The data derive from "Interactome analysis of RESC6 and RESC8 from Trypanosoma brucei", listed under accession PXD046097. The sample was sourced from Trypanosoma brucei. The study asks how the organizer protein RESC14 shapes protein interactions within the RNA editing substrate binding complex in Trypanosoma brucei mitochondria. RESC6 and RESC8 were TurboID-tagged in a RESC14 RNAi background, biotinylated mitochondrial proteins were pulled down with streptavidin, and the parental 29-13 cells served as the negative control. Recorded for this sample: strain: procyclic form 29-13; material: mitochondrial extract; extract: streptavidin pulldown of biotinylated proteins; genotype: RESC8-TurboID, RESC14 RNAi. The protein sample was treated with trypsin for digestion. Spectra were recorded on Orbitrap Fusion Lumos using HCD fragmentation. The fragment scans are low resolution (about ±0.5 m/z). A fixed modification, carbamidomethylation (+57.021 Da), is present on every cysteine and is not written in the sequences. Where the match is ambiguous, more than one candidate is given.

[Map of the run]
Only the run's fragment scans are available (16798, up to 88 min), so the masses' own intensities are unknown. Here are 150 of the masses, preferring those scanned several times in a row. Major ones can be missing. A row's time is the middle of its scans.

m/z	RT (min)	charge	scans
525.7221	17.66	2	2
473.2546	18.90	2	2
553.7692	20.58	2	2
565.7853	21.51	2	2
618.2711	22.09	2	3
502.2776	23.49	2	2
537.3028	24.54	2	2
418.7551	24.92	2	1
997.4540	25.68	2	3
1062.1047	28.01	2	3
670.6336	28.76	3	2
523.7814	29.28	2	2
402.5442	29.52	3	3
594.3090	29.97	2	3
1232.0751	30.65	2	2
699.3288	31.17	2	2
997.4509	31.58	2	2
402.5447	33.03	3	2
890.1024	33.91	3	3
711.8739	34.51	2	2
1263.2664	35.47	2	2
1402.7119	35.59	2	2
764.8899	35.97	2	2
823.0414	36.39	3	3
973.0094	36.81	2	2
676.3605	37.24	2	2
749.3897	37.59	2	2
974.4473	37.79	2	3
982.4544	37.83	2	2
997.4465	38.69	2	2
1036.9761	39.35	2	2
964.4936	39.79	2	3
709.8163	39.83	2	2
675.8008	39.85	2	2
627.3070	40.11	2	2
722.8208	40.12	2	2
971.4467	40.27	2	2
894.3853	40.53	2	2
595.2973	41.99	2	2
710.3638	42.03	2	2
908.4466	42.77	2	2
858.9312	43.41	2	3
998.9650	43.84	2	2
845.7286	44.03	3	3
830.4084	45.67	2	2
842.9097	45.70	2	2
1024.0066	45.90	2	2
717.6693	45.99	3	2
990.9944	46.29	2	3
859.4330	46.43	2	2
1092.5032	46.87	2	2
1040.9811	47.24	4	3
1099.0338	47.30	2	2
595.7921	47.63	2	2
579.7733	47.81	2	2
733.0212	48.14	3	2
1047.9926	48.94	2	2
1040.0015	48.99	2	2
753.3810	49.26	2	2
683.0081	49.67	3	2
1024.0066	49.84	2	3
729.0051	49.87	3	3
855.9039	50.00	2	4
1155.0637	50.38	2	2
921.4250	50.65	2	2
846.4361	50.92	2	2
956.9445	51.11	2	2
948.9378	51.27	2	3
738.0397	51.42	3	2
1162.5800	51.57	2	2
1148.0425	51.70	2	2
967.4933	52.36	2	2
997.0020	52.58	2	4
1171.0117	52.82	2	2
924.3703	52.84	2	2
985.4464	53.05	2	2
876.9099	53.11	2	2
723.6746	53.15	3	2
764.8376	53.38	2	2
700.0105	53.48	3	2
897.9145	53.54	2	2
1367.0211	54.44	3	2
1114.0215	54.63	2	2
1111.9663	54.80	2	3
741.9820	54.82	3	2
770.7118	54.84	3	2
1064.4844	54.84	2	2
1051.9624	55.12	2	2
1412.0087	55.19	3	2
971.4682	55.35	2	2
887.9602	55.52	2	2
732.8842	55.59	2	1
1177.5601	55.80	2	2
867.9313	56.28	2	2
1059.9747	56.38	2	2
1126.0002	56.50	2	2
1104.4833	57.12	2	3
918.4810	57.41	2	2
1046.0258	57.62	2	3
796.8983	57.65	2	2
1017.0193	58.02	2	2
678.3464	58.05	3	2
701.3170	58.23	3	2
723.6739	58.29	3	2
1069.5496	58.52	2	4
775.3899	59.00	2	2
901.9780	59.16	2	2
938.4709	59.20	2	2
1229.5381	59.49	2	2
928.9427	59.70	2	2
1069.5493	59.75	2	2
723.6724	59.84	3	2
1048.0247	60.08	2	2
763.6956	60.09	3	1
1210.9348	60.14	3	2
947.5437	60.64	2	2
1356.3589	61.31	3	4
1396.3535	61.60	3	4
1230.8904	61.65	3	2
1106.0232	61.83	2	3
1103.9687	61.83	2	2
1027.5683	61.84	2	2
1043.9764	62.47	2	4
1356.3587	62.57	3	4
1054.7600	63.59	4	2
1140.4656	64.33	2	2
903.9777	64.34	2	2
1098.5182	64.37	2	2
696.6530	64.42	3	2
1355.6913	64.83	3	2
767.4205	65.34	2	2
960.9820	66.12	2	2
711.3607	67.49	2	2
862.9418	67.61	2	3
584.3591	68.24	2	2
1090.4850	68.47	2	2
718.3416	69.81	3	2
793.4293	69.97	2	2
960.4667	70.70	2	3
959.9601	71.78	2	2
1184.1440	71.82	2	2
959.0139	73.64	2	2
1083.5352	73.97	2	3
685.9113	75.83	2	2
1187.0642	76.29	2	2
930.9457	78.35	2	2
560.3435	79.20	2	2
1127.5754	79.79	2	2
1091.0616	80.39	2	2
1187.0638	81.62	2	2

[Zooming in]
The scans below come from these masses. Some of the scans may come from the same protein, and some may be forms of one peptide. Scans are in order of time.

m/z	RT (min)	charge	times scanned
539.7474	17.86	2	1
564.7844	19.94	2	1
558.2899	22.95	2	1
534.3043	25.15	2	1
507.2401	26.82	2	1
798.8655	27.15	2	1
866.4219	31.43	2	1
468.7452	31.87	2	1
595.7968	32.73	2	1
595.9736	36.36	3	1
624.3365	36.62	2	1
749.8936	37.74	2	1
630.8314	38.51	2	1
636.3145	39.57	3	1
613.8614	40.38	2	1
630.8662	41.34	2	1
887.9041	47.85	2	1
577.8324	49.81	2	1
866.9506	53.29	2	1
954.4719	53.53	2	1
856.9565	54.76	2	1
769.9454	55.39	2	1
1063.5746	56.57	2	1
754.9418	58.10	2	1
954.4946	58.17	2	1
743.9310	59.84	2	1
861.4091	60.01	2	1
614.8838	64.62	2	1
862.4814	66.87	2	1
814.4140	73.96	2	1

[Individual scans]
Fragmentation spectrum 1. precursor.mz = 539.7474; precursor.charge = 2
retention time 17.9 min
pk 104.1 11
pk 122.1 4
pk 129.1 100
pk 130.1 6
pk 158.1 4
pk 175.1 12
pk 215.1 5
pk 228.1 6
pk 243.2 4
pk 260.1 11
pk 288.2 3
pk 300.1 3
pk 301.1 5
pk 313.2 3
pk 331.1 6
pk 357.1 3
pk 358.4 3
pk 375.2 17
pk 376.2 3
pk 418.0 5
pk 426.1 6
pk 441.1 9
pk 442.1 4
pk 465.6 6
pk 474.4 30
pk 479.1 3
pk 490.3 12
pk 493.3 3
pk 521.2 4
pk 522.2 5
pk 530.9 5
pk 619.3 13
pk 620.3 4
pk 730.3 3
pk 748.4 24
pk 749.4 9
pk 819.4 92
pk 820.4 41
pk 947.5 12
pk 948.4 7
ID: MKAEEDAER
Match confidence: 99%
Not ruled out: none in contention
Protein: DUF7759 domain-containing protein (Tb04.3M17.610, Q584J4)
Peak assignments:
m/z 158.1: y1-NH3
m/z 175.1: y1
m/z 243.2: b2-NH3
m/z 260.1: b2
m/z 313.2: b3-H2O
m/z 331.1: b3
m/z 357.1: y3-H2O
m/z 375.2: y3
m/z 376.2: y3 iso1
m/z 474.4: y8 2+
m/z 490.3: y4
m/z 530.9: precursor-H2O 2+
m/z 619.3: y5
m/z 620.3: y5 iso1
m/z 730.3: y6-H2O
m/z 748.4: y6
m/z 749.4: y6 iso1
m/z 819.4: y7
m/z 820.4: y7 iso1
m/z 947.5: y8
m/z 948.4: y8 iso1

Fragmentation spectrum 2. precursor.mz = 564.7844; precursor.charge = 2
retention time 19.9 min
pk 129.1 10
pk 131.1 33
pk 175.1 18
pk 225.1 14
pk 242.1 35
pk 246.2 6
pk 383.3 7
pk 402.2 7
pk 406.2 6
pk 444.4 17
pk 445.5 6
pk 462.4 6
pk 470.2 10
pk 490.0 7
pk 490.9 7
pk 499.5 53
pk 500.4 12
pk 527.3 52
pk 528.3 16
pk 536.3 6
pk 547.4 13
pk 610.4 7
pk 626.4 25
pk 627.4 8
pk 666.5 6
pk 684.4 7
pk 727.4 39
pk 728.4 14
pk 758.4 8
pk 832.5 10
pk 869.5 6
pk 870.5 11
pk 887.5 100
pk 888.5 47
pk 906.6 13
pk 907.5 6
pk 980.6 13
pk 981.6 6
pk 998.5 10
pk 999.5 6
ID: IQCTVGSAHR
Match confidence: 99%
Not ruled out: none in contention
Protein: Uncharacterized protein (Tb09.160.0470, Q38FZ3)
Peak assignments:
m/z 175.1: y1
m/z 225.1: b2-NH3
m/z 242.1: b2
m/z 383.3: y3
m/z 402.2: b3
m/z 444.4: y8 2+
m/z 470.2: y4
m/z 499.5: y9-H2O 2+
m/z 527.3: y5
m/z 528.3: y5 iso1
m/z 626.4: y6
m/z 627.4: y6 iso1
m/z 727.4: y7
m/z 869.5: y8-H2O
m/z 870.5: y8-NH3
m/z 887.5: y8
m/z 888.5: y8 iso1
m/z 998.5: y9-NH3
m/z 999.5: y9-NH3 iso1

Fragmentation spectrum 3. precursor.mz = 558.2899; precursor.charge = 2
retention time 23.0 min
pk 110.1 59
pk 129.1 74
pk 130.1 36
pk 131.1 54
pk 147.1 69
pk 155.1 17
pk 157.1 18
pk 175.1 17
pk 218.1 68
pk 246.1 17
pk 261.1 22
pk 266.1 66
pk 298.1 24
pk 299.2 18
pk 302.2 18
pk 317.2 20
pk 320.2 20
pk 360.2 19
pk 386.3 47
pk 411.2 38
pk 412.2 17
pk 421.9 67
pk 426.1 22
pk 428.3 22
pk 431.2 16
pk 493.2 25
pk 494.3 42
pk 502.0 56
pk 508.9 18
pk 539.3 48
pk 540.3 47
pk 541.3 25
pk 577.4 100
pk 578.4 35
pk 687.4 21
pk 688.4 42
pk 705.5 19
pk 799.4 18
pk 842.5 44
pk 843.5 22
ID: LCHQPYVAK
Match confidence: 99%
Not ruled out: none in contention
Protein: Uncharacterized protein (Tb08.10K10.250, Q57YT8)
Peak assignments:
m/z 110.1: imm. H
m/z 129.1: y1-H2O
m/z 147.1: y1
m/z 218.1: y2
m/z 246.1: a2
m/z 317.2: y3
m/z 411.2: b3
m/z 421.9: y7 2+
m/z 502.0: y8 2+
m/z 539.3: b4
m/z 577.4: y5
m/z 578.4: y5 iso1
m/z 687.4: y6-H2O
m/z 705.5: y6
m/z 799.4: b6
m/z 842.5: y7
m/z 843.5: y7 iso1

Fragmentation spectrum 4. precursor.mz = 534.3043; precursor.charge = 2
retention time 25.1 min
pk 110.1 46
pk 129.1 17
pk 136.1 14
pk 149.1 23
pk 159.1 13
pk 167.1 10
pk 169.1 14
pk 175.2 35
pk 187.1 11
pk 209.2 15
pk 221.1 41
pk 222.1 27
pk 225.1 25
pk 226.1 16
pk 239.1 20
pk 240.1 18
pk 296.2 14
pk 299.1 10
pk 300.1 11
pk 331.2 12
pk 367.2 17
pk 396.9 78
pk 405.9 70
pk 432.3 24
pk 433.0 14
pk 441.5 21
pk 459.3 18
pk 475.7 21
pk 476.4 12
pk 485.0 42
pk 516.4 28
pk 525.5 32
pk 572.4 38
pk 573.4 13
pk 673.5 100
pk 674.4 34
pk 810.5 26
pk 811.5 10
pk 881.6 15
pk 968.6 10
ID: VSAHTLQGVR
Match confidence: 99%
Not ruled out: none in contention
Protein: Uncharacterized protein (Tb06.4M18.830, Q584R8)
Peak assignments:
m/z 110.1: imm. H
m/z 159.1: a2
m/z 169.1: b2-H2O
m/z 175.2: y1
m/z 187.1: b2
m/z 331.2: y3
m/z 367.2: a4
m/z 396.9: y7-H2O 2+
m/z 405.9: y7 2+
m/z 432.3: y8-H2O 2+
m/z 459.3: y4
m/z 485.0: y9 2+
m/z 525.5: precursor-H2O 2+
m/z 572.4: y5
m/z 573.4: y5 iso1
m/z 673.5: y6
m/z 674.4: y6 iso1
m/z 810.5: y7
m/z 811.5: y7 iso1
m/z 881.6: y8
m/z 968.6: y9

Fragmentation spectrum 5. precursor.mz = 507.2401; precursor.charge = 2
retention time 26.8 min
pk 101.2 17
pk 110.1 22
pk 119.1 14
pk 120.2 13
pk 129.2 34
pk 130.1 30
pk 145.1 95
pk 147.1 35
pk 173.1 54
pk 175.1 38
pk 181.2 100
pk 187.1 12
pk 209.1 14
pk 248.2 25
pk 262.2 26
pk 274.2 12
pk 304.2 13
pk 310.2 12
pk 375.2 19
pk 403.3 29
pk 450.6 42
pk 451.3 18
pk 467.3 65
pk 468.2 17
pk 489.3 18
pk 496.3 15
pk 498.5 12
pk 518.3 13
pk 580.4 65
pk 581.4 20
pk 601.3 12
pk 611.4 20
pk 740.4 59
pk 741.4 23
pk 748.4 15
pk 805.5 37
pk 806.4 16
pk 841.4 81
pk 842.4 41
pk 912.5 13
ID: TATCIYER
Match confidence: 99%
Not ruled out: none in contention
Protein: RanBP2-type domain-containing protein (Tb10.70.1110, Q38B21)
Peak assignments:
m/z 145.1: a2
m/z 173.1: b2
m/z 175.1: y1
m/z 274.2: b3
m/z 304.2: y2
m/z 467.3: y3
m/z 468.2: y3 iso1
m/z 498.5: precursor-H2O 2+
m/z 580.4: y4
m/z 581.4: y4 iso1
m/z 740.4: y5
m/z 741.4: y5 iso1
m/z 841.4: y6
m/z 842.4: y6 iso1
m/z 912.5: y7

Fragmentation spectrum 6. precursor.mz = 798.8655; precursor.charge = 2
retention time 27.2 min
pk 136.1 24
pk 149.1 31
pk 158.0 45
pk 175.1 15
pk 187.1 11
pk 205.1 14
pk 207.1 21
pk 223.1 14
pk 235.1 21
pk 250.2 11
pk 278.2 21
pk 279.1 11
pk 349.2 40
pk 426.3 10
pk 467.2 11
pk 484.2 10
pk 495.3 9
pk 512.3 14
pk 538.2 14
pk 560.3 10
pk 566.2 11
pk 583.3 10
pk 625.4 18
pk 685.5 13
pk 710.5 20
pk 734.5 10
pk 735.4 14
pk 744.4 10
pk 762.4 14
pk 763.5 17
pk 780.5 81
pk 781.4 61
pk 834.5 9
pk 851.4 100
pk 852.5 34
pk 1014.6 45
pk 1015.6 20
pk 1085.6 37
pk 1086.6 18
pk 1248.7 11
ID: AYNYAYPENHAQR
Match confidence: 99%
Not ruled out: none in contention
Protein: Tetratricopeptide repeat (Tb06.4F7.470, Q585Z1)
Peak assignments:
m/z 136.1: imm. Y
m/z 175.1: y1
m/z 207.1: a2
m/z 235.1: b2
m/z 349.2: b3
m/z 426.3: y7 2+
m/z 484.2: a4
m/z 495.3: b4-NH3
m/z 512.3: b4
m/z 566.2: b5-NH3
m/z 583.3: b5
m/z 625.4: y5
m/z 763.5: y12 2+
m/z 834.5: y7-NH3
m/z 851.4: y7
m/z 852.5: y7 iso1
m/z 1014.6: y8
m/z 1015.6: y8 iso1
m/z 1085.6: y9
m/z 1086.6: y9 iso1
m/z 1248.7: y10

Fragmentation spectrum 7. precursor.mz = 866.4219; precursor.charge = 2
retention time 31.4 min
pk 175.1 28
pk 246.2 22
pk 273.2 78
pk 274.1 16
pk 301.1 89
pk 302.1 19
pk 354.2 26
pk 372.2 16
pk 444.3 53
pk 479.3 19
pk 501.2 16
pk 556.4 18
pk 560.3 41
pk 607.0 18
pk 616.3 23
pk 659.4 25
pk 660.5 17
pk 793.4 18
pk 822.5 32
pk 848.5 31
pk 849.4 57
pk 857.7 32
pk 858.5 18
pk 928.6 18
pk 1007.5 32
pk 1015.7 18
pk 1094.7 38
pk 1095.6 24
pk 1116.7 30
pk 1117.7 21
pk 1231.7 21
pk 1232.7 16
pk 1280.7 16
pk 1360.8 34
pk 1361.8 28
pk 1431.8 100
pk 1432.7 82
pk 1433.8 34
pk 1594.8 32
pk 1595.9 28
ID: HYAEDTSGLQSVPTAR
Match confidence: 99%
Not ruled out: none in contention
Protein: Uncharacterized protein (Tb07.10C21.590, Q582F9)
Peak assignments:
m/z 175.1: y1
m/z 246.2: y2
m/z 273.2: a2
m/z 301.1: b2
m/z 354.2: b3-H2O
m/z 372.2: b3
m/z 444.3: y4
m/z 501.2: b4
m/z 616.3: b5
m/z 857.7: precursor-H2O 2+
m/z 928.6: y9
m/z 1015.7: y10
m/z 1116.7: y11
m/z 1117.7: y11 iso1
m/z 1231.7: y12
m/z 1232.7: y12 iso1
m/z 1360.8: y13
m/z 1361.8: y13 iso1
m/z 1431.8: y14
m/z 1432.7: y14 iso1
m/z 1594.8: y15
m/z 1595.9: y15 iso1

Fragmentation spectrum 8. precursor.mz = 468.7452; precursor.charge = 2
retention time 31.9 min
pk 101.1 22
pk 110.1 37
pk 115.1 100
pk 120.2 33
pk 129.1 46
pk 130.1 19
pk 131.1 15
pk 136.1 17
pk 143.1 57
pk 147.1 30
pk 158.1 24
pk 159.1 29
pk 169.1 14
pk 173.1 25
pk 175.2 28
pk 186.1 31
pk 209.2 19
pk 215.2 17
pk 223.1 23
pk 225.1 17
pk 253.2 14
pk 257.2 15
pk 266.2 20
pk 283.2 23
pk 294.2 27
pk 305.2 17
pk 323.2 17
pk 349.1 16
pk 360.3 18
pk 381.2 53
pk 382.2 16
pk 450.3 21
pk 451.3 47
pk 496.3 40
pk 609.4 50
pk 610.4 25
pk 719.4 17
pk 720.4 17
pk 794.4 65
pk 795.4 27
ID: AAGQLDSFK
Match confidence: 99%
Not ruled out: none in contention
Protein: Uncharacterized protein (Tb08.10K10.250, Q57YT8)
Peak assignments:
m/z 115.1: a2
m/z 120.2: imm. F
m/z 129.1: y1-H2O
m/z 143.1: b2
m/z 147.1: y1
m/z 294.2: y2
m/z 305.2: y5 2+
m/z 381.2: y3
m/z 382.2: y3 iso1
m/z 496.3: y4
m/z 609.4: y5
m/z 610.4: y5 iso1
m/z 719.4: y6-H2O
m/z 720.4: y6-NH3
m/z 794.4: y7
m/z 795.4: y7 iso1

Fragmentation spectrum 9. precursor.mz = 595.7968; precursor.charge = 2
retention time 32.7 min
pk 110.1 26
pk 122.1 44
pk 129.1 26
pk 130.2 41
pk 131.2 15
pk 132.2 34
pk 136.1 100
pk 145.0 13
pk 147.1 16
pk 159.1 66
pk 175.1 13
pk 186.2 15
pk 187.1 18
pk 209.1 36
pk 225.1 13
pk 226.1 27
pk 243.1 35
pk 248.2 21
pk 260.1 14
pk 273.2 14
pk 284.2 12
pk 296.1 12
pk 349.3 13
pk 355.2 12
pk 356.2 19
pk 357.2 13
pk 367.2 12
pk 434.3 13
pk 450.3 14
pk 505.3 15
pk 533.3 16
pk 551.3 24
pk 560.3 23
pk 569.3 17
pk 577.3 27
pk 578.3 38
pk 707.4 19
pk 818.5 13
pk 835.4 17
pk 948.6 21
ID: NQLQSDAWTK
Match confidence: 99%
Not ruled out: none in contention
Protein: DUF7759 domain-containing protein (Tb04.3M17.610, Q584J4)
Peak assignments:
m/z 129.1: y1-H2O
m/z 147.1: y1
m/z 159.1: imm. W
m/z 225.1: b2-H2O
m/z 226.1: b2-NH3
m/z 243.1: b2
m/z 248.2: y2
m/z 356.2: b3
m/z 434.3: y3
m/z 505.3: y4
m/z 707.4: y6
m/z 835.4: y7
m/z 948.6: y8

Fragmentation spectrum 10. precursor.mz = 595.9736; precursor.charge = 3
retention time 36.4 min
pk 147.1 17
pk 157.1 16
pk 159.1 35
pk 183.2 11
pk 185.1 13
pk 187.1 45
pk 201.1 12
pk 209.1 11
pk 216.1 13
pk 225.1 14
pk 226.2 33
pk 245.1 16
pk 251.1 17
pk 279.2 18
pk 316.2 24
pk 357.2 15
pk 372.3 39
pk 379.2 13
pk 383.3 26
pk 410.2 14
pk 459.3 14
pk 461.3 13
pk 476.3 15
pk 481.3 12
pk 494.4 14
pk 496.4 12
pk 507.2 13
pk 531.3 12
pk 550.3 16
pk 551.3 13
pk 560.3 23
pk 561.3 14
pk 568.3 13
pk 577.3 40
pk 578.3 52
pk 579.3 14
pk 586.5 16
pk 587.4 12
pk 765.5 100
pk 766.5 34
ID: ADEVDYTNLPAPKPQK
Match confidence: 90%
Not ruled out: none in contention
Protein: Uncharacterized protein (Tb10.6k15.2510, Q38AG1)
Peak assignments:
m/z 147.1: y1
m/z 159.1: a2
m/z 187.1: b2
m/z 316.2: b3
m/z 372.3: y3
m/z 383.3: y7 2+
m/z 586.5: b11-H2O 2+
m/z 765.5: y7
m/z 766.5: y7 iso1

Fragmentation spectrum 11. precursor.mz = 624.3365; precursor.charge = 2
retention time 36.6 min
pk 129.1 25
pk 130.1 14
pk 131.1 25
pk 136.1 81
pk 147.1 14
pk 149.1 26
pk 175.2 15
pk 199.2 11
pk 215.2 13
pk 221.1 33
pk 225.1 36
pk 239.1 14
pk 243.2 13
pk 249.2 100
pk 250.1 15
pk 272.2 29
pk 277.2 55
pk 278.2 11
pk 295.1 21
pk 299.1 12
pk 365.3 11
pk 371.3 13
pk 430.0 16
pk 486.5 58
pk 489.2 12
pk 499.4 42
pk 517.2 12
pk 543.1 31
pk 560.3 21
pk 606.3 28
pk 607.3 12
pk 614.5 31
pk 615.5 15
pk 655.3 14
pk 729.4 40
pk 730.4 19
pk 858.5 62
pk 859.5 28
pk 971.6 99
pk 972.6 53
ID: YLLEDDKVPR
Match confidence: 99%
Not ruled out: none in contention
Protein: Uncharacterized protein (Tb08.10K10.250, Q57YT8)
Peak assignments:
m/z 175.2: y1
m/z 249.2: a2
m/z 272.2: y2
m/z 277.2: b2
m/z 365.3: y6 2+
m/z 371.3: y3
m/z 430.0: y7 2+
m/z 486.5: y8 2+
m/z 499.4: y4
m/z 543.1: y9 2+
m/z 606.3: a5
m/z 614.5: y5
m/z 729.4: y6
m/z 730.4: y6 iso1
m/z 858.5: y7
m/z 971.6: y8
m/z 972.6: y8 iso1

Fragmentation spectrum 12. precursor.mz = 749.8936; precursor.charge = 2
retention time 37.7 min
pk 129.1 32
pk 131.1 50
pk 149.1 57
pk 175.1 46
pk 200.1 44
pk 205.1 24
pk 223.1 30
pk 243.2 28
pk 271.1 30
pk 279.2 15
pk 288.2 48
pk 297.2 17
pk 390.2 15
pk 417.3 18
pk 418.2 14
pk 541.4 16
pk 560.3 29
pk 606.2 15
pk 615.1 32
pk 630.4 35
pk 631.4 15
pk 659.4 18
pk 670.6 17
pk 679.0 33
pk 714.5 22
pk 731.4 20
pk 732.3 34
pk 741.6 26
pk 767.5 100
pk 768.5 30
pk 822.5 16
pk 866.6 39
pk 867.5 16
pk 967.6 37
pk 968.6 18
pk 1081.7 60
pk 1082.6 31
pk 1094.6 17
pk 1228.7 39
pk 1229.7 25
ID: AAGAFNTVHNVELR
Match confidence: 99%
Not ruled out: none in contention
Protein: Uncharacterized protein (Tb08.10K10.250, Q57YT8)
Peak assignments:
m/z 175.1: y1
m/z 200.1: b3
m/z 243.2: a4
m/z 271.1: b4
m/z 288.2: y2
m/z 390.2: a5
m/z 417.3: y3
m/z 418.2: b5
m/z 541.4: y9 2+
m/z 615.1: y10 2+
m/z 630.4: y5
m/z 631.4: y5 iso1
m/z 679.0: y12 2+
m/z 714.5: y13 2+ or b8-H2O
m/z 732.3: b8
m/z 767.5: y6
m/z 768.5: y6 iso1
m/z 866.6: y7
m/z 867.5: y7 iso1
m/z 967.6: y8
m/z 968.6: y8 iso1
m/z 1081.7: y9
m/z 1228.7: y10
m/z 1229.7: y10 iso1

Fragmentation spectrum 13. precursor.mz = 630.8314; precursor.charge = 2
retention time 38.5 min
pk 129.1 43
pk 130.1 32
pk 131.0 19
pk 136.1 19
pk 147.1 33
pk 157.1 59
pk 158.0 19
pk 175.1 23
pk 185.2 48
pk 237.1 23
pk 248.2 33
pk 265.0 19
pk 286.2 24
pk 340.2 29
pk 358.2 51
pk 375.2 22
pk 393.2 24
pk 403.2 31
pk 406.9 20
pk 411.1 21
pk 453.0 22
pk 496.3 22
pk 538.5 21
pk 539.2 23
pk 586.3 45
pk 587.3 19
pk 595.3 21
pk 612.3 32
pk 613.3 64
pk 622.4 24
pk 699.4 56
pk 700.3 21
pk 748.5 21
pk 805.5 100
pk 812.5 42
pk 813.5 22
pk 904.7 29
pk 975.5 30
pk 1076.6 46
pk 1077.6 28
ID: AITYLLNHCR
Match confidence: 99%
Not ruled out: none in contention
Protein: Uncharacterized protein (Tb08.10K10.250, Q57YT8)
Peak assignments:
m/z 136.1: imm. Y
m/z 157.1: a2
m/z 175.1: y1
m/z 185.2: b2
m/z 286.2: b3
m/z 406.9: y6 2+
m/z 586.3: y4
m/z 587.3: y4 iso1
m/z 595.3: y9 2+
m/z 699.4: y5
m/z 700.3: y5 iso1
m/z 812.5: y6
m/z 813.5: y6 iso1
m/z 975.5: y7
m/z 1076.6: y8
m/z 1077.6: y8 iso1

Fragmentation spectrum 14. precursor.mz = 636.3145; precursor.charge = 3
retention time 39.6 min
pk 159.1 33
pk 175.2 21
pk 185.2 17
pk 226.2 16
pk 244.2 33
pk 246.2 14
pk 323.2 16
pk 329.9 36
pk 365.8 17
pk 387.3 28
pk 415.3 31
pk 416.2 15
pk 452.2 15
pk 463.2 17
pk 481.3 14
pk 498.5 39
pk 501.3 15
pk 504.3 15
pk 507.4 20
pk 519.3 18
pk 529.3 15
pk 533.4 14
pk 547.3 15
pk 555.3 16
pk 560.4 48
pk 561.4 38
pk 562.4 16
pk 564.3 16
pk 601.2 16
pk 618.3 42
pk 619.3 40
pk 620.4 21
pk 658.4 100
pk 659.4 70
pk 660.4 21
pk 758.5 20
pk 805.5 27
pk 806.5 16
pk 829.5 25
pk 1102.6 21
ID: SQGDRDVATTAFPGPYPK
Match confidence: 90%
Not ruled out: none in contention
Protein: Uncharacterized protein (Tb08.10K10.250, Q57YT8)
Peak assignments:
m/z 226.2: y2-H2O
m/z 244.2: y2
m/z 329.9: y6 2+
m/z 415.3: b8 2+
m/z 504.3: y4
m/z 507.4: b10-H2O 2+ or y14 3+
m/z 561.4: y5
m/z 562.4: y5 iso1
m/z 658.4: y6
m/z 758.5: b7
m/z 805.5: y7
m/z 806.5: y7 iso1
m/z 829.5: b8
m/z 1102.6: b11

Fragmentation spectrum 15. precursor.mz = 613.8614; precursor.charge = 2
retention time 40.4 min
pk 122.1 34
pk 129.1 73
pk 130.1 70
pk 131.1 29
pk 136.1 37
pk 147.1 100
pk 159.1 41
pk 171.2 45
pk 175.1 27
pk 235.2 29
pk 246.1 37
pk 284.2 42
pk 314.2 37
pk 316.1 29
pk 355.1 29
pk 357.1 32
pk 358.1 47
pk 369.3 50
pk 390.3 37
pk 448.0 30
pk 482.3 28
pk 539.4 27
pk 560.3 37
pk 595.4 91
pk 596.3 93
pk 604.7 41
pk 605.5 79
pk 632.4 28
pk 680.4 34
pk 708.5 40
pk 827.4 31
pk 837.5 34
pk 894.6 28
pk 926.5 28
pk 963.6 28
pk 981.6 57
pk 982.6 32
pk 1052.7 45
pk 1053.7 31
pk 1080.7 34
ID: RPDLLLEGSVK
Match confidence: 99%
Not ruled out: none in contention
Protein: Phosphatidylinositol-4-phosphate 5-kinase related (TB927.1.740, Q4GZE4)
Peak assignments:
m/z 129.1: a1
m/z 147.1: y1
m/z 246.1: y2
m/z 316.1: y3-NH3
m/z 369.3: b3
m/z 390.3: y4
m/z 448.0: b8 2+
m/z 482.3: b4
m/z 595.4: b5
m/z 604.7: precursor-H2O 2+
m/z 632.4: y6
m/z 708.5: b6
m/z 837.5: b7
m/z 894.6: b8
m/z 963.6: b9-H2O
m/z 981.6: b9
m/z 982.6: b9 iso1
m/z 1080.7: b10

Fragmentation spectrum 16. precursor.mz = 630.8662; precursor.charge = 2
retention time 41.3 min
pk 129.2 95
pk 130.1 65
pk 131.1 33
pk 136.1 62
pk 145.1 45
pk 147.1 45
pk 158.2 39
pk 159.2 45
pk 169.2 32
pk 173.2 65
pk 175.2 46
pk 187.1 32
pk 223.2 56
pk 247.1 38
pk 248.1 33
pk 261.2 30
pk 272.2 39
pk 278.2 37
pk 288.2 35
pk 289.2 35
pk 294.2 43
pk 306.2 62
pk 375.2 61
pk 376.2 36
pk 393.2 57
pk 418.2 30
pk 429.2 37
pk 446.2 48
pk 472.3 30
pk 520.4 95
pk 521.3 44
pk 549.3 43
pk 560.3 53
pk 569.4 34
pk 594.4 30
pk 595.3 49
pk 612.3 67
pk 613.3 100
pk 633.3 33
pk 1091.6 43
ID: TAVVEKIPEFK
Match confidence: 99%
Not ruled out: none in contention
Protein: Uncharacterized protein (Tb10.6k15.2510, Q38AG1)
Peak assignments:
m/z 129.2: y1-H2O
m/z 145.1: a2
m/z 147.1: y1
m/z 173.2: b2
m/z 272.2: b3
m/z 294.2: y2
m/z 520.4: y4
m/z 521.3: y4 iso1
m/z 633.3: y5

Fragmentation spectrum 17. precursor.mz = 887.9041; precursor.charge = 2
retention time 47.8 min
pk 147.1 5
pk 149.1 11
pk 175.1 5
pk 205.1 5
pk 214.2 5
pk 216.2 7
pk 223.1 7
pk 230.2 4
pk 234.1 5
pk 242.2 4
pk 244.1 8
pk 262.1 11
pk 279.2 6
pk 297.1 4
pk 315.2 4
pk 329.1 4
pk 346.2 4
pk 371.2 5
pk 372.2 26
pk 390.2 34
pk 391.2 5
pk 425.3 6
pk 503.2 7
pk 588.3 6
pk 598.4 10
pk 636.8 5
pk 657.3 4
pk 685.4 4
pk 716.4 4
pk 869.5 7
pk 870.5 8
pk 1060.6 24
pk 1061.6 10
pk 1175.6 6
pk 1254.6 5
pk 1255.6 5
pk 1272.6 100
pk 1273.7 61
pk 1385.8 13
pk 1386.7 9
ID: CTQLPDGTWQYSYR
Match confidence: 99%
Not ruled out: none in contention
Protein: Manganese/iron superoxide dismutase C-terminal domain-containing protein (Tb04.26G5.610, Q585I1)
Peak assignments:
m/z 175.1: y1
m/z 234.1: a2
m/z 244.1: b2-H2O
m/z 262.1: b2
m/z 372.2: b3-H2O
m/z 390.2: b3
m/z 391.2: b3 iso1
m/z 425.3: y3
m/z 503.2: b4
m/z 588.3: y4
m/z 636.8: y10 2+
m/z 716.4: y5
m/z 1060.6: y8
m/z 1061.6: y8 iso1
m/z 1175.6: y9
m/z 1254.6: y10-H2O
m/z 1255.6: y10-NH3
m/z 1272.6: y10
m/z 1273.7: y10 iso1
m/z 1385.8: y11
m/z 1386.7: y11 iso1

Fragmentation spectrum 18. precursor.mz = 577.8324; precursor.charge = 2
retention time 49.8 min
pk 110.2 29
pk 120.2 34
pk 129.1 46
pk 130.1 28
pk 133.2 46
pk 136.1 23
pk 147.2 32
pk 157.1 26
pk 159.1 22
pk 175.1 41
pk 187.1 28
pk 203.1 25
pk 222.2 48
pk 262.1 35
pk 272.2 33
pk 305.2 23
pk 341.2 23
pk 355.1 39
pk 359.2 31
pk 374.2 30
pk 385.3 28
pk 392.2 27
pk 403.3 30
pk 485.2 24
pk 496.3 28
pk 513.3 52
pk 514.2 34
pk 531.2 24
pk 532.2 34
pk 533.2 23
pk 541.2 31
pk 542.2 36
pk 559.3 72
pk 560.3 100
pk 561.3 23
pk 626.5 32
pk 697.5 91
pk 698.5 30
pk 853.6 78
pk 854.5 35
ID: SDVGVALQLPR
Match confidence: 99%
Not ruled out: none in contention
Protein: Uncharacterized protein (Tb07.10C21.590, Q582F9)
Peak assignments:
m/z 157.1: y1-H2O
m/z 175.1: y1 or a2
m/z 203.1: b2
m/z 272.2: y2
m/z 341.2: b4-H2O
m/z 359.2: b4
m/z 385.3: y3
m/z 496.3: y4-NH3
m/z 513.3: y4
m/z 626.5: y5
m/z 697.5: y6
m/z 698.5: y6 iso1
m/z 853.6: y8
m/z 854.5: y8 iso1

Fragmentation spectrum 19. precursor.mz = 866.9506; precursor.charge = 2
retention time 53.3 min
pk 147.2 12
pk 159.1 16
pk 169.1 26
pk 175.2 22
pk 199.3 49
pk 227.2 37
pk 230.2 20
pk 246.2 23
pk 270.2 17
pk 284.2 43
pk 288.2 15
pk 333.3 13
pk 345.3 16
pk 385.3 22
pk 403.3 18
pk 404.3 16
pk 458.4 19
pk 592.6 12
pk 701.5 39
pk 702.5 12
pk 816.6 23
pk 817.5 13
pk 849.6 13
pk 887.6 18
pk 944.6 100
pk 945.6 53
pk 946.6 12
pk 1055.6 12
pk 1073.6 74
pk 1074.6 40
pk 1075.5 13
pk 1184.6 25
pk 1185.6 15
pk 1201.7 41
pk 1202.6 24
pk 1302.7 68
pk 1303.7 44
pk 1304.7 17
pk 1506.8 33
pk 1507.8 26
ID: LLGFTQEGADNELVAR
Match confidence: 99%
Not ruled out: none in contention
Protein: Uncharacterized protein (Tb09.160.0470, Q38FZ3)
Peak assignments:
m/z 175.2: y1
m/z 199.3: a2
m/z 227.2: b2
m/z 246.2: y2
m/z 284.2: b3
m/z 345.3: y3
m/z 403.3: a4
m/z 458.4: y4
m/z 592.6: y11-H2O 2+
m/z 701.5: y6
m/z 702.5: y6 iso1
m/z 816.6: y7
m/z 817.5: y7 iso1
m/z 887.6: y8
m/z 944.6: y9
m/z 945.6: y9 iso1
m/z 1055.6: y10-H2O
m/z 1073.6: y10
m/z 1074.6: y10 iso1
m/z 1184.6: y11-NH3
m/z 1185.6: y11-NH3 iso1
m/z 1201.7: y11
m/z 1202.6: y11 iso1
m/z 1302.7: y12
m/z 1303.7: y12 iso1
m/z 1506.8: y14
m/z 1507.8: y14 iso1

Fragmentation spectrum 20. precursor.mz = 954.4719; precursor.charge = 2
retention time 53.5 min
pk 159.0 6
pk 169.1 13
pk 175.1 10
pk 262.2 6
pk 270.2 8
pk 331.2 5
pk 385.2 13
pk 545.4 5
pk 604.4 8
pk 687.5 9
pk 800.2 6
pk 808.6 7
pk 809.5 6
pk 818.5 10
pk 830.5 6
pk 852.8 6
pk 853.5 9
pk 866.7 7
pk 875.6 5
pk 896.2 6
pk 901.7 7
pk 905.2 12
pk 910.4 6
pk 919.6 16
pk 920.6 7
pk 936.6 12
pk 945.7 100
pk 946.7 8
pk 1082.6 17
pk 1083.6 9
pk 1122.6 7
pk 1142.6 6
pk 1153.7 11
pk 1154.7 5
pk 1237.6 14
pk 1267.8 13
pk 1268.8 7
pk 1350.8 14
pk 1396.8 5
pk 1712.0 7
ID: VPSNNENAYTMAASAVLR
Match confidence: 99%
Not ruled out: none in contention
Protein: Hydroxymethylglutaryl-CoA synthase (Tb08.11J15.640, Q57YL2)
Peak assignments:
m/z 169.1: a2
m/z 175.1: y1
m/z 270.2: y2-H2O
m/z 545.4: y5
m/z 687.5: y7
m/z 808.6: b8-H2O
m/z 818.5: y8
m/z 896.2: y17-H2O 2+
m/z 905.2: y17 2+
m/z 919.6: y9
m/z 920.6: y9 iso1
m/z 945.7: precursor-H2O 2+
m/z 1082.6: y10
m/z 1083.6: y10 iso1
m/z 1153.7: y11
m/z 1154.7: y11 iso1
m/z 1267.8: y12
m/z 1268.8: y12 iso1
m/z 1396.8: y13
m/z 1712.0: y16

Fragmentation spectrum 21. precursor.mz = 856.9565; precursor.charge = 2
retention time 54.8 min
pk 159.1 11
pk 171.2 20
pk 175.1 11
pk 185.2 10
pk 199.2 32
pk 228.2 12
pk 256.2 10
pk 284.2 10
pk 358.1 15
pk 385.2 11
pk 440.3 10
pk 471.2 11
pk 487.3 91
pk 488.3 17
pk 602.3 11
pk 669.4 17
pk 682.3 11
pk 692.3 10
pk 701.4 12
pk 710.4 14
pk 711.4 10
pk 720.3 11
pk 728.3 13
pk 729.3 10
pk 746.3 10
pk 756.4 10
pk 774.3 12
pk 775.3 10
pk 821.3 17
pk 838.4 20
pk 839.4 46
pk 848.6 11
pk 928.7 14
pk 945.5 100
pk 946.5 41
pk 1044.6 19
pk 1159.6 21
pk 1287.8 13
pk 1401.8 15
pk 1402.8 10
ID: VVINGADVPFVDPNTR
Match confidence: 99%
Not ruled out: none in contention
Protein: Carbamoyl phosphate synthase arginine-specific large chain (Tb05.6E7.720, Q57U86)
Peak assignments:
m/z 171.2: a2
m/z 175.1: y1
m/z 199.2: b2
m/z 284.2: a3
m/z 487.3: y4
m/z 488.3: y4 iso1
m/z 602.3: y5
m/z 669.4: b7
m/z 701.4: y6
m/z 945.5: y8
m/z 946.5: y8 iso1
m/z 1044.6: y9
m/z 1159.6: y10
m/z 1287.8: y12
m/z 1401.8: y13
m/z 1402.8: y13 iso1

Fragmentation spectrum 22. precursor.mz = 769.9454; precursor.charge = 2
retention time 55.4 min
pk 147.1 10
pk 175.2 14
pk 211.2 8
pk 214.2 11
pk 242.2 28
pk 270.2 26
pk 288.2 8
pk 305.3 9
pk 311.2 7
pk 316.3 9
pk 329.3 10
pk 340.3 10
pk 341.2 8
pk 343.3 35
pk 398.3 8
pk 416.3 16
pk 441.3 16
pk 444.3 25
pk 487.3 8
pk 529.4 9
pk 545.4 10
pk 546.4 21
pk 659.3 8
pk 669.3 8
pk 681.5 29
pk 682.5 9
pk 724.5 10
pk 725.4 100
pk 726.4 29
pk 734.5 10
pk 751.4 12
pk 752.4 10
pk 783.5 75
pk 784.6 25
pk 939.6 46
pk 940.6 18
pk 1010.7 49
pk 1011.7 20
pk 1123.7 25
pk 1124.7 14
ID: SSLQLAGVPLETPVK
Match confidence: 99%
Not ruled out: none in contention
Protein: Uncharacterized protein (Tb06.4M18.830, Q584R8)
Peak assignments:
m/z 147.1: y1 or a2
m/z 175.2: b2
m/z 270.2: b3-H2O
m/z 288.2: b3
m/z 343.3: y3
m/z 398.3: b4-H2O
m/z 416.3: b4
m/z 444.3: y4
m/z 529.4: b5
m/z 669.3: y6-NH3
m/z 783.5: y7
m/z 784.6: y7 iso1
m/z 939.6: y9
m/z 940.6: y9 iso1
m/z 1010.7: y10
m/z 1011.7: y10 iso1
m/z 1123.7: y11
m/z 1124.7: y11 iso1

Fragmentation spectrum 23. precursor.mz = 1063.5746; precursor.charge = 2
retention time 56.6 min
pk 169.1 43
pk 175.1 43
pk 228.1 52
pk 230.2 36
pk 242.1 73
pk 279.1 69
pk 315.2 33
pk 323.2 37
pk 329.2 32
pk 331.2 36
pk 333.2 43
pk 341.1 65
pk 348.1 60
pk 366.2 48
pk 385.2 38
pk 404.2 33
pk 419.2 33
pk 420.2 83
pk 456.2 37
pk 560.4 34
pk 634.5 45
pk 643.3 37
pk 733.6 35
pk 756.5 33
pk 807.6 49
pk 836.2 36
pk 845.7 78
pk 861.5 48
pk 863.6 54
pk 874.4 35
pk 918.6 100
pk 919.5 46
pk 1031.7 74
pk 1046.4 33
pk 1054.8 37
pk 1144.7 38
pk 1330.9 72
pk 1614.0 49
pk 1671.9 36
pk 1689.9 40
ID: AAVVDGPGEGELLGGAVTITTAK
Match confidence: 99%
Not ruled out: none in contention
Protein: RNA-editing complex protein MP81 (25N14.30, Q586L9)
Peak assignments:
m/z 242.1: b3
m/z 323.2: b4-H2O
m/z 341.1: b4
m/z 420.2: y4
m/z 456.2: b5
m/z 634.5: y6
m/z 733.6: y7
m/z 807.6: y17 2+
m/z 836.2: y18 2+
m/z 861.5: y9
m/z 918.6: y10
m/z 919.5: y10 iso1
m/z 1031.7: y11
m/z 1054.8: precursor-H2O 2+
m/z 1144.7: y12
m/z 1330.9: y14
m/z 1614.0: y17

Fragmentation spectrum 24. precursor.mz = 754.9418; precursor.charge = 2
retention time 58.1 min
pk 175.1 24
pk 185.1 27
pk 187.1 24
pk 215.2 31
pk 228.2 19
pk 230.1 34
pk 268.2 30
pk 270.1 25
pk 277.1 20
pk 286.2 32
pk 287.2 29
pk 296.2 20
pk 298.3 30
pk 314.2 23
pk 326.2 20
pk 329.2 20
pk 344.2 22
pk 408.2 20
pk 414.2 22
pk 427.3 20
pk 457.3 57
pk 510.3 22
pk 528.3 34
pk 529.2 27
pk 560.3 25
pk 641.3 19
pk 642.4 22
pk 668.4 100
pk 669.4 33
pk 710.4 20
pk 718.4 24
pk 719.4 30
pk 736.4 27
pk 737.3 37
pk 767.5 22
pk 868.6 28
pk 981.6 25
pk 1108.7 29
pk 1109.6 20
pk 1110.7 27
ID: ALTLELTVPNPVNK
Match confidence: 99%
Not ruled out: none in contention
Protein: RNA editing complex protein MP46 (Tb11.02.0490, Q386L2)
Peak assignments:
m/z 185.1: b2
m/z 268.2: b3-H2O
m/z 286.2: b3
m/z 457.3: y4
m/z 510.3: b5-H2O
m/z 528.3: b5
m/z 641.3: b6
m/z 668.4: y6
m/z 669.4: y6 iso1
m/z 719.4: y13 2+
m/z 767.5: y7
m/z 868.6: y8
m/z 981.6: y9
m/z 1110.7: y10

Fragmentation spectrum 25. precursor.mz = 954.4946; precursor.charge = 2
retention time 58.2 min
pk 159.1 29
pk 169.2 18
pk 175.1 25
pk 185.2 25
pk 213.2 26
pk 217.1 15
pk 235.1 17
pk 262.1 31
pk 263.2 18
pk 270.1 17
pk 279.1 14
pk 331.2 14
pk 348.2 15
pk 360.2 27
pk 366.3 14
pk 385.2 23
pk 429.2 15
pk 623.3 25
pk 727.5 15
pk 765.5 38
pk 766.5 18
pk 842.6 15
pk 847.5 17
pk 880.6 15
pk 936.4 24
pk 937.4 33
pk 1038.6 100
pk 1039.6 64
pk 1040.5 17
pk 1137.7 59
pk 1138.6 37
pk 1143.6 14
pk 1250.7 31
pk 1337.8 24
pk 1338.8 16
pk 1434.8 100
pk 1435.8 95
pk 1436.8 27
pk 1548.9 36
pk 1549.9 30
ID: VLM[Oxidation]NPSLVGTDQWYLR
Match confidence: 99%
Not ruled out: none in contention
Protein: Uncharacterized protein (Tb06.4M18.830, Q584R8)
Peak assignments:
m/z 159.1: imm. W
m/z 175.1: y1
m/z 185.2: a2
m/z 213.2: b2
m/z 360.2: b3
m/z 765.5: y5
m/z 766.5: y5 iso1
m/z 880.6: y6
m/z 1038.6: y8
m/z 1039.6: y8 iso1
m/z 1137.7: y9
m/z 1138.6: y9 iso1
m/z 1143.6: b11
m/z 1250.7: y10
m/z 1337.8: y11
m/z 1338.8: y11 iso1
m/z 1434.8: y12
m/z 1435.8: y12 iso1
m/z 1548.9: y13
m/z 1549.9: y13 iso1

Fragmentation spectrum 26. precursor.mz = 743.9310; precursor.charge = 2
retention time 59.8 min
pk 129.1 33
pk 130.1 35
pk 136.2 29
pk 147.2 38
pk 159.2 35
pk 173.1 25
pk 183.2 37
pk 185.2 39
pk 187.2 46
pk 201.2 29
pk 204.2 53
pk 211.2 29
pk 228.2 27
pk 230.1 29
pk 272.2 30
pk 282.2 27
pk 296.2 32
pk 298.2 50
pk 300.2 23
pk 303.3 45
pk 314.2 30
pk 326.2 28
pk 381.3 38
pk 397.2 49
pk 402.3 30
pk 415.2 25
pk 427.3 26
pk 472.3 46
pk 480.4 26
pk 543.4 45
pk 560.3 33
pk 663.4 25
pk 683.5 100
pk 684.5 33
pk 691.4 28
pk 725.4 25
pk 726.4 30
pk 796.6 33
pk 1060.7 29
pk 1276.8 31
ID: LPSETYLPALVVGK
Match confidence: 99%
Not ruled out: none in contention
Protein: Uncharacterized protein (Tb08.26A17.330, Q57XE3)
Peak assignments:
m/z 129.1: y1-H2O
m/z 136.2: imm. Y
m/z 147.2: y1
m/z 183.2: a2
m/z 187.2: y2-NH3
m/z 204.2: y2
m/z 211.2: b2
m/z 298.2: b3
m/z 303.3: y3
m/z 402.3: y4
m/z 427.3: b4
m/z 480.4: y9 2+
m/z 663.4: a6
m/z 683.5: y7
m/z 684.5: y7 iso1
m/z 691.4: b6
m/z 796.6: y8
m/z 1060.7: y10
m/z 1276.8: y12

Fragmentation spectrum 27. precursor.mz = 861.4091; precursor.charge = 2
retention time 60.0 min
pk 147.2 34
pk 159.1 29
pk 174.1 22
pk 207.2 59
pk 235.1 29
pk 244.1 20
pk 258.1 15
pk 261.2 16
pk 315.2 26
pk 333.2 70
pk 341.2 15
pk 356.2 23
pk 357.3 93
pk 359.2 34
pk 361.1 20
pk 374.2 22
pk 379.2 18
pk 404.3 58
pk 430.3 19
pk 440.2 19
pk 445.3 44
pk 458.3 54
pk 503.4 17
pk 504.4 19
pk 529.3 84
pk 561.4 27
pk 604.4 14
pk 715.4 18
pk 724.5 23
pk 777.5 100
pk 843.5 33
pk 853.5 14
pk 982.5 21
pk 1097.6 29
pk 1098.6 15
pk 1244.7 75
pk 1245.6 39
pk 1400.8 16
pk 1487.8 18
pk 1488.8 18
ID: AYSGVFDEEYGFPLK
Match confidence: 99%
Not ruled out: none in contention
Protein: Phosphatidylinositol-4-phosphate 5-kinase related (TB927.1.740, Q4GZE4)
Peak assignments:
m/z 147.2: y1
m/z 207.2: a2
m/z 235.1: b2
m/z 357.3: y3
m/z 361.1: b4-H2O
m/z 379.2: b4
m/z 504.4: y4
m/z 561.4: y5
m/z 724.5: y6
m/z 853.5: y7
m/z 982.5: y8
m/z 1097.6: y9
m/z 1098.6: y9 iso1
m/z 1244.7: y10
m/z 1245.6: y10 iso1
m/z 1400.8: y12
m/z 1487.8: y13
m/z 1488.8: y13 iso1

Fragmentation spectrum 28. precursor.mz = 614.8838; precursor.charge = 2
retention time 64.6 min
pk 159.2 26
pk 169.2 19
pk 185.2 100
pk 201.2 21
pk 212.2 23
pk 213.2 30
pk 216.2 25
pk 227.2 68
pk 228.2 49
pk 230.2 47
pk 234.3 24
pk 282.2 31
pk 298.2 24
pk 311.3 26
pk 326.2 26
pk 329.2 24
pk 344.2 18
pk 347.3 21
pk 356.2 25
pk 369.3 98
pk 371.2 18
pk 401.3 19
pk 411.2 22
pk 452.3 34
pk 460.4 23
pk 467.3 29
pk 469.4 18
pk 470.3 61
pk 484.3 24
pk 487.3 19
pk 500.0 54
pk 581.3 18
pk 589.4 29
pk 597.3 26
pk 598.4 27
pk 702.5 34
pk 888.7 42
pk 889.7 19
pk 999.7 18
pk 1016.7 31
ID: LVQSVIELLSK
Match confidence: 99%
Not ruled out: none in contention
Protein: Uncharacterized protein (Tb08.10K10.250, Q57YT8)
Peak assignments:
m/z 185.2: a2
m/z 213.2: b2
m/z 216.2: y2-H2O
m/z 234.3: y2
m/z 329.2: y3-H2O
m/z 347.3: y3
m/z 401.3: y7 2+
m/z 411.2: b4-NH3
m/z 460.4: y4
m/z 589.4: y5
m/z 702.5: y6
m/z 888.7: y8
m/z 889.7: y8 iso1
m/z 999.7: y9-NH3
m/z 1016.7: y9

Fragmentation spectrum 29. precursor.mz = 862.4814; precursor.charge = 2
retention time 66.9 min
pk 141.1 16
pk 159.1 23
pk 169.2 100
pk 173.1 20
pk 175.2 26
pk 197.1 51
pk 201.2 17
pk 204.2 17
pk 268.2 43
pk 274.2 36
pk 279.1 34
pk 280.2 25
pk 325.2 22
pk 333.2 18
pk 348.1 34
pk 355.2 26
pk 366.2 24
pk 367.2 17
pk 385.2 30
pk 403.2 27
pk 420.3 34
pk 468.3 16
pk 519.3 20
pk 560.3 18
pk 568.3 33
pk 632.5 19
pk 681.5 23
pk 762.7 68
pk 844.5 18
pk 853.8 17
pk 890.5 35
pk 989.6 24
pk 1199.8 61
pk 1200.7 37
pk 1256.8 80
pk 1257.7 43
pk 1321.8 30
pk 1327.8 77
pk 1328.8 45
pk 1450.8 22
ID: ISPVAGPLVEELVTDGK
Match confidence: 99%
Not ruled out: none in contention
Protein: Uncharacterized protein (Tb09.160.0470, Q38FZ3)
Peak assignments:
m/z 173.1: a2
m/z 201.2: b2
m/z 204.2: y2
m/z 403.2: y4-NH3
m/z 420.3: y4
m/z 468.3: b5
m/z 519.3: y5
m/z 632.5: y6
m/z 762.7: y15 2+
m/z 853.8: precursor-H2O 2+
m/z 890.5: y8
m/z 989.6: y9
m/z 1199.8: y11
m/z 1200.7: y11 iso1
m/z 1256.8: y12
m/z 1257.7: y12 iso1
m/z 1327.8: y13
m/z 1328.8: y13 iso1

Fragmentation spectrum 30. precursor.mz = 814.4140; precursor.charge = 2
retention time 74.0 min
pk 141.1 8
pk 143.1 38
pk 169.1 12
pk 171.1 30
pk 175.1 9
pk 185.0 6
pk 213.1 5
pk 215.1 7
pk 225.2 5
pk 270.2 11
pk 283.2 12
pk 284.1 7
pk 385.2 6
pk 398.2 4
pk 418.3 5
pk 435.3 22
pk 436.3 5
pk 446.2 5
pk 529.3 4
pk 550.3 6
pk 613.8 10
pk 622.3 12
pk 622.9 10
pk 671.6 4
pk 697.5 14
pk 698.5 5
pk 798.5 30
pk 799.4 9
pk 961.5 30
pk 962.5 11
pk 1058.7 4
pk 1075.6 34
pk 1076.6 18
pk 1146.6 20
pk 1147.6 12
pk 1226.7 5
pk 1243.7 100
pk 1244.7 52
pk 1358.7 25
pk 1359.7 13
ID: GLVDPANYTFDFLR
Match confidence: 99%
Not ruled out: none in contention
Protein: Uncharacterized protein (Tb09.160.1790, Q38FL2)
Peak assignments:
m/z 143.1: a2
m/z 171.1: b2
m/z 175.1: y1
m/z 270.2: b3
m/z 385.2: b4
m/z 418.3: y3-NH3
m/z 435.3: y3
m/z 436.3: y3 iso1
m/z 529.3: y8-H2O 2+
m/z 550.3: y4
m/z 622.3: y10 2+
m/z 697.5: y5
m/z 698.5: y5 iso1
m/z 798.5: y6
m/z 799.4: y6 iso1
m/z 961.5: y7
m/z 962.5: y7 iso1
m/z 1058.7: y8-NH3
m/z 1075.6: y8
m/z 1076.6: y8 iso1
m/z 1146.6: y9
m/z 1147.6: y9 iso1
m/z 1226.7: y10-NH3
m/z 1243.7: y10
m/z 1244.7: y10 iso1
m/z 1358.7: y11
m/z 1359.7: y11 iso1

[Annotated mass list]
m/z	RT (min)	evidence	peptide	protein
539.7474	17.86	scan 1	MKAEEDAER	Tb04.3M17.610
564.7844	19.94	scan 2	IQCTVGSAHR	Uncharacterized protein (Q38FZ3)
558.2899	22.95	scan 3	LCHQPYVAK	Tb08.10K10.250
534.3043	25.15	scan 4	VSAHTLQGVR	Tb06.4M18.830
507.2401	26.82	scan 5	TATCIYER	RanBP2-type domain-containing protein (Q38B21)
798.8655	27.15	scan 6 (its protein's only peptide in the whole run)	AYNYAYPENHAQR	Tb06.4F7.470 (rests on one peptide)
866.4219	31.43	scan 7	HYAEDTSGLQSVPTAR	Tb07.10C21.590
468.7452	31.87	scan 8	AAGQLDSFK	Tb08.10K10.250
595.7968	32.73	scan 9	NQLQSDAWTK	Tb04.3M17.610
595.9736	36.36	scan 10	ADEVDYTNLPAPKPQK	Uncharacterized protein (Q38AG1)
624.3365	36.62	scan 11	YLLEDDKVPR	Tb08.10K10.250
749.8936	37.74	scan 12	AAGAFNTVHNVELR	Tb08.10K10.250
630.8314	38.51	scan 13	AITYLLNHCR	Tb08.10K10.250
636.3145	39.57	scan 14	SQGDRDVATTAFPGPYPK	Tb08.10K10.250
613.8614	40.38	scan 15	RPDLLLEGSVK	TB927.1.740
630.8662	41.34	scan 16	TAVVEKIPEFK	Uncharacterized protein (Q38AG1)
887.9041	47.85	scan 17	CTQLPDGTWQYSYR	Tb04.26G5.610
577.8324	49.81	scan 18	SDVGVALQLPR	Tb07.10C21.590
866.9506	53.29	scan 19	LLGFTQEGADNELVAR	Uncharacterized protein (Q38FZ3)
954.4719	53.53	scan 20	VPSNNENAYTMAASAVLR	Tb08.11J15.640
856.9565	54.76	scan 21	VVINGADVPFVDPNTR	Tb05.6E7.720
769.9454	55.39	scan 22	SSLQLAGVPLETPVK	Tb06.4M18.830
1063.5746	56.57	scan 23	AAVVDGPGEGELLGGAVTITTAK	25N14.30
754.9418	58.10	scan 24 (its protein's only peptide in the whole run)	ALTLELTVPNPVNK	RNA editing complex protein MP46 (Q386L2) (rests on one peptide)
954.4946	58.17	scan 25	VLM[Oxidation]NPSLVGTDQWYLR	Tb06.4M18.830
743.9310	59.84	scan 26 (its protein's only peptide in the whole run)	LPSETYLPALVVGK	Tb08.26A17.330 (rests on one peptide)
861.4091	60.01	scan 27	AYSGVFDEEYGFPLK	TB927.1.740
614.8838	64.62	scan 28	LVQSVIELLSK	Tb08.10K10.250
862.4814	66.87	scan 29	ISPVAGPLVEELVTDGK	Uncharacterized protein (Q38FZ3)
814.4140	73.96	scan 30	GLVDPANYTFDFLR	Uncharacterized protein (Q38FL2)

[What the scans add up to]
- Scans 1 and 9: 2 peptides of DUF7759 domain-containing protein (Tb04.3M17.610, Q584J4). These scans cover residues 952-961 and 968-976 of its 1378 residues.
- Scans 2, 19 and 29: 3 peptides of Uncharacterized protein (Tb09.160.0470, Q38FZ3). These scans cover residues 172-187, 297-306 and 428-444 of its 734 residues.
- Scans 3, 8, 11, 12, 13, 14 and 28: 7 peptides of Uncharacterized protein (Tb08.10K10.250, Q57YT8). These scans cover residues 17-34, 102-111, 327-335, 379-387, 503-512, 788-801 and 808-818 of its 1007 residues.
- Scans 4, 22 and 25: 3 peptides of Uncharacterized protein (Tb06.4M18.830, Q584R8). These scans cover residues 281-295, 399-408 and 618-633 of its 721 residues.
- Scans 7 and 18: 2 peptides of Uncharacterized protein (Tb07.10C21.590, Q582F9). These scans cover residues 664-679 and 994-1004 of its 1988 residues.
- Scans 10 and 16: 2 peptides of Uncharacterized protein (Tb10.6k15.2510, Q38AG1). These scans cover residues 87-97 and 209-224 of its 255 residues.
- Scans 15 and 27: 2 peptides of Phosphatidylinositol-4-phosphate 5-kinase related (TB927.1.740, Q4GZE4). These scans cover residues 28-38 and 44-58 of its 435 residues.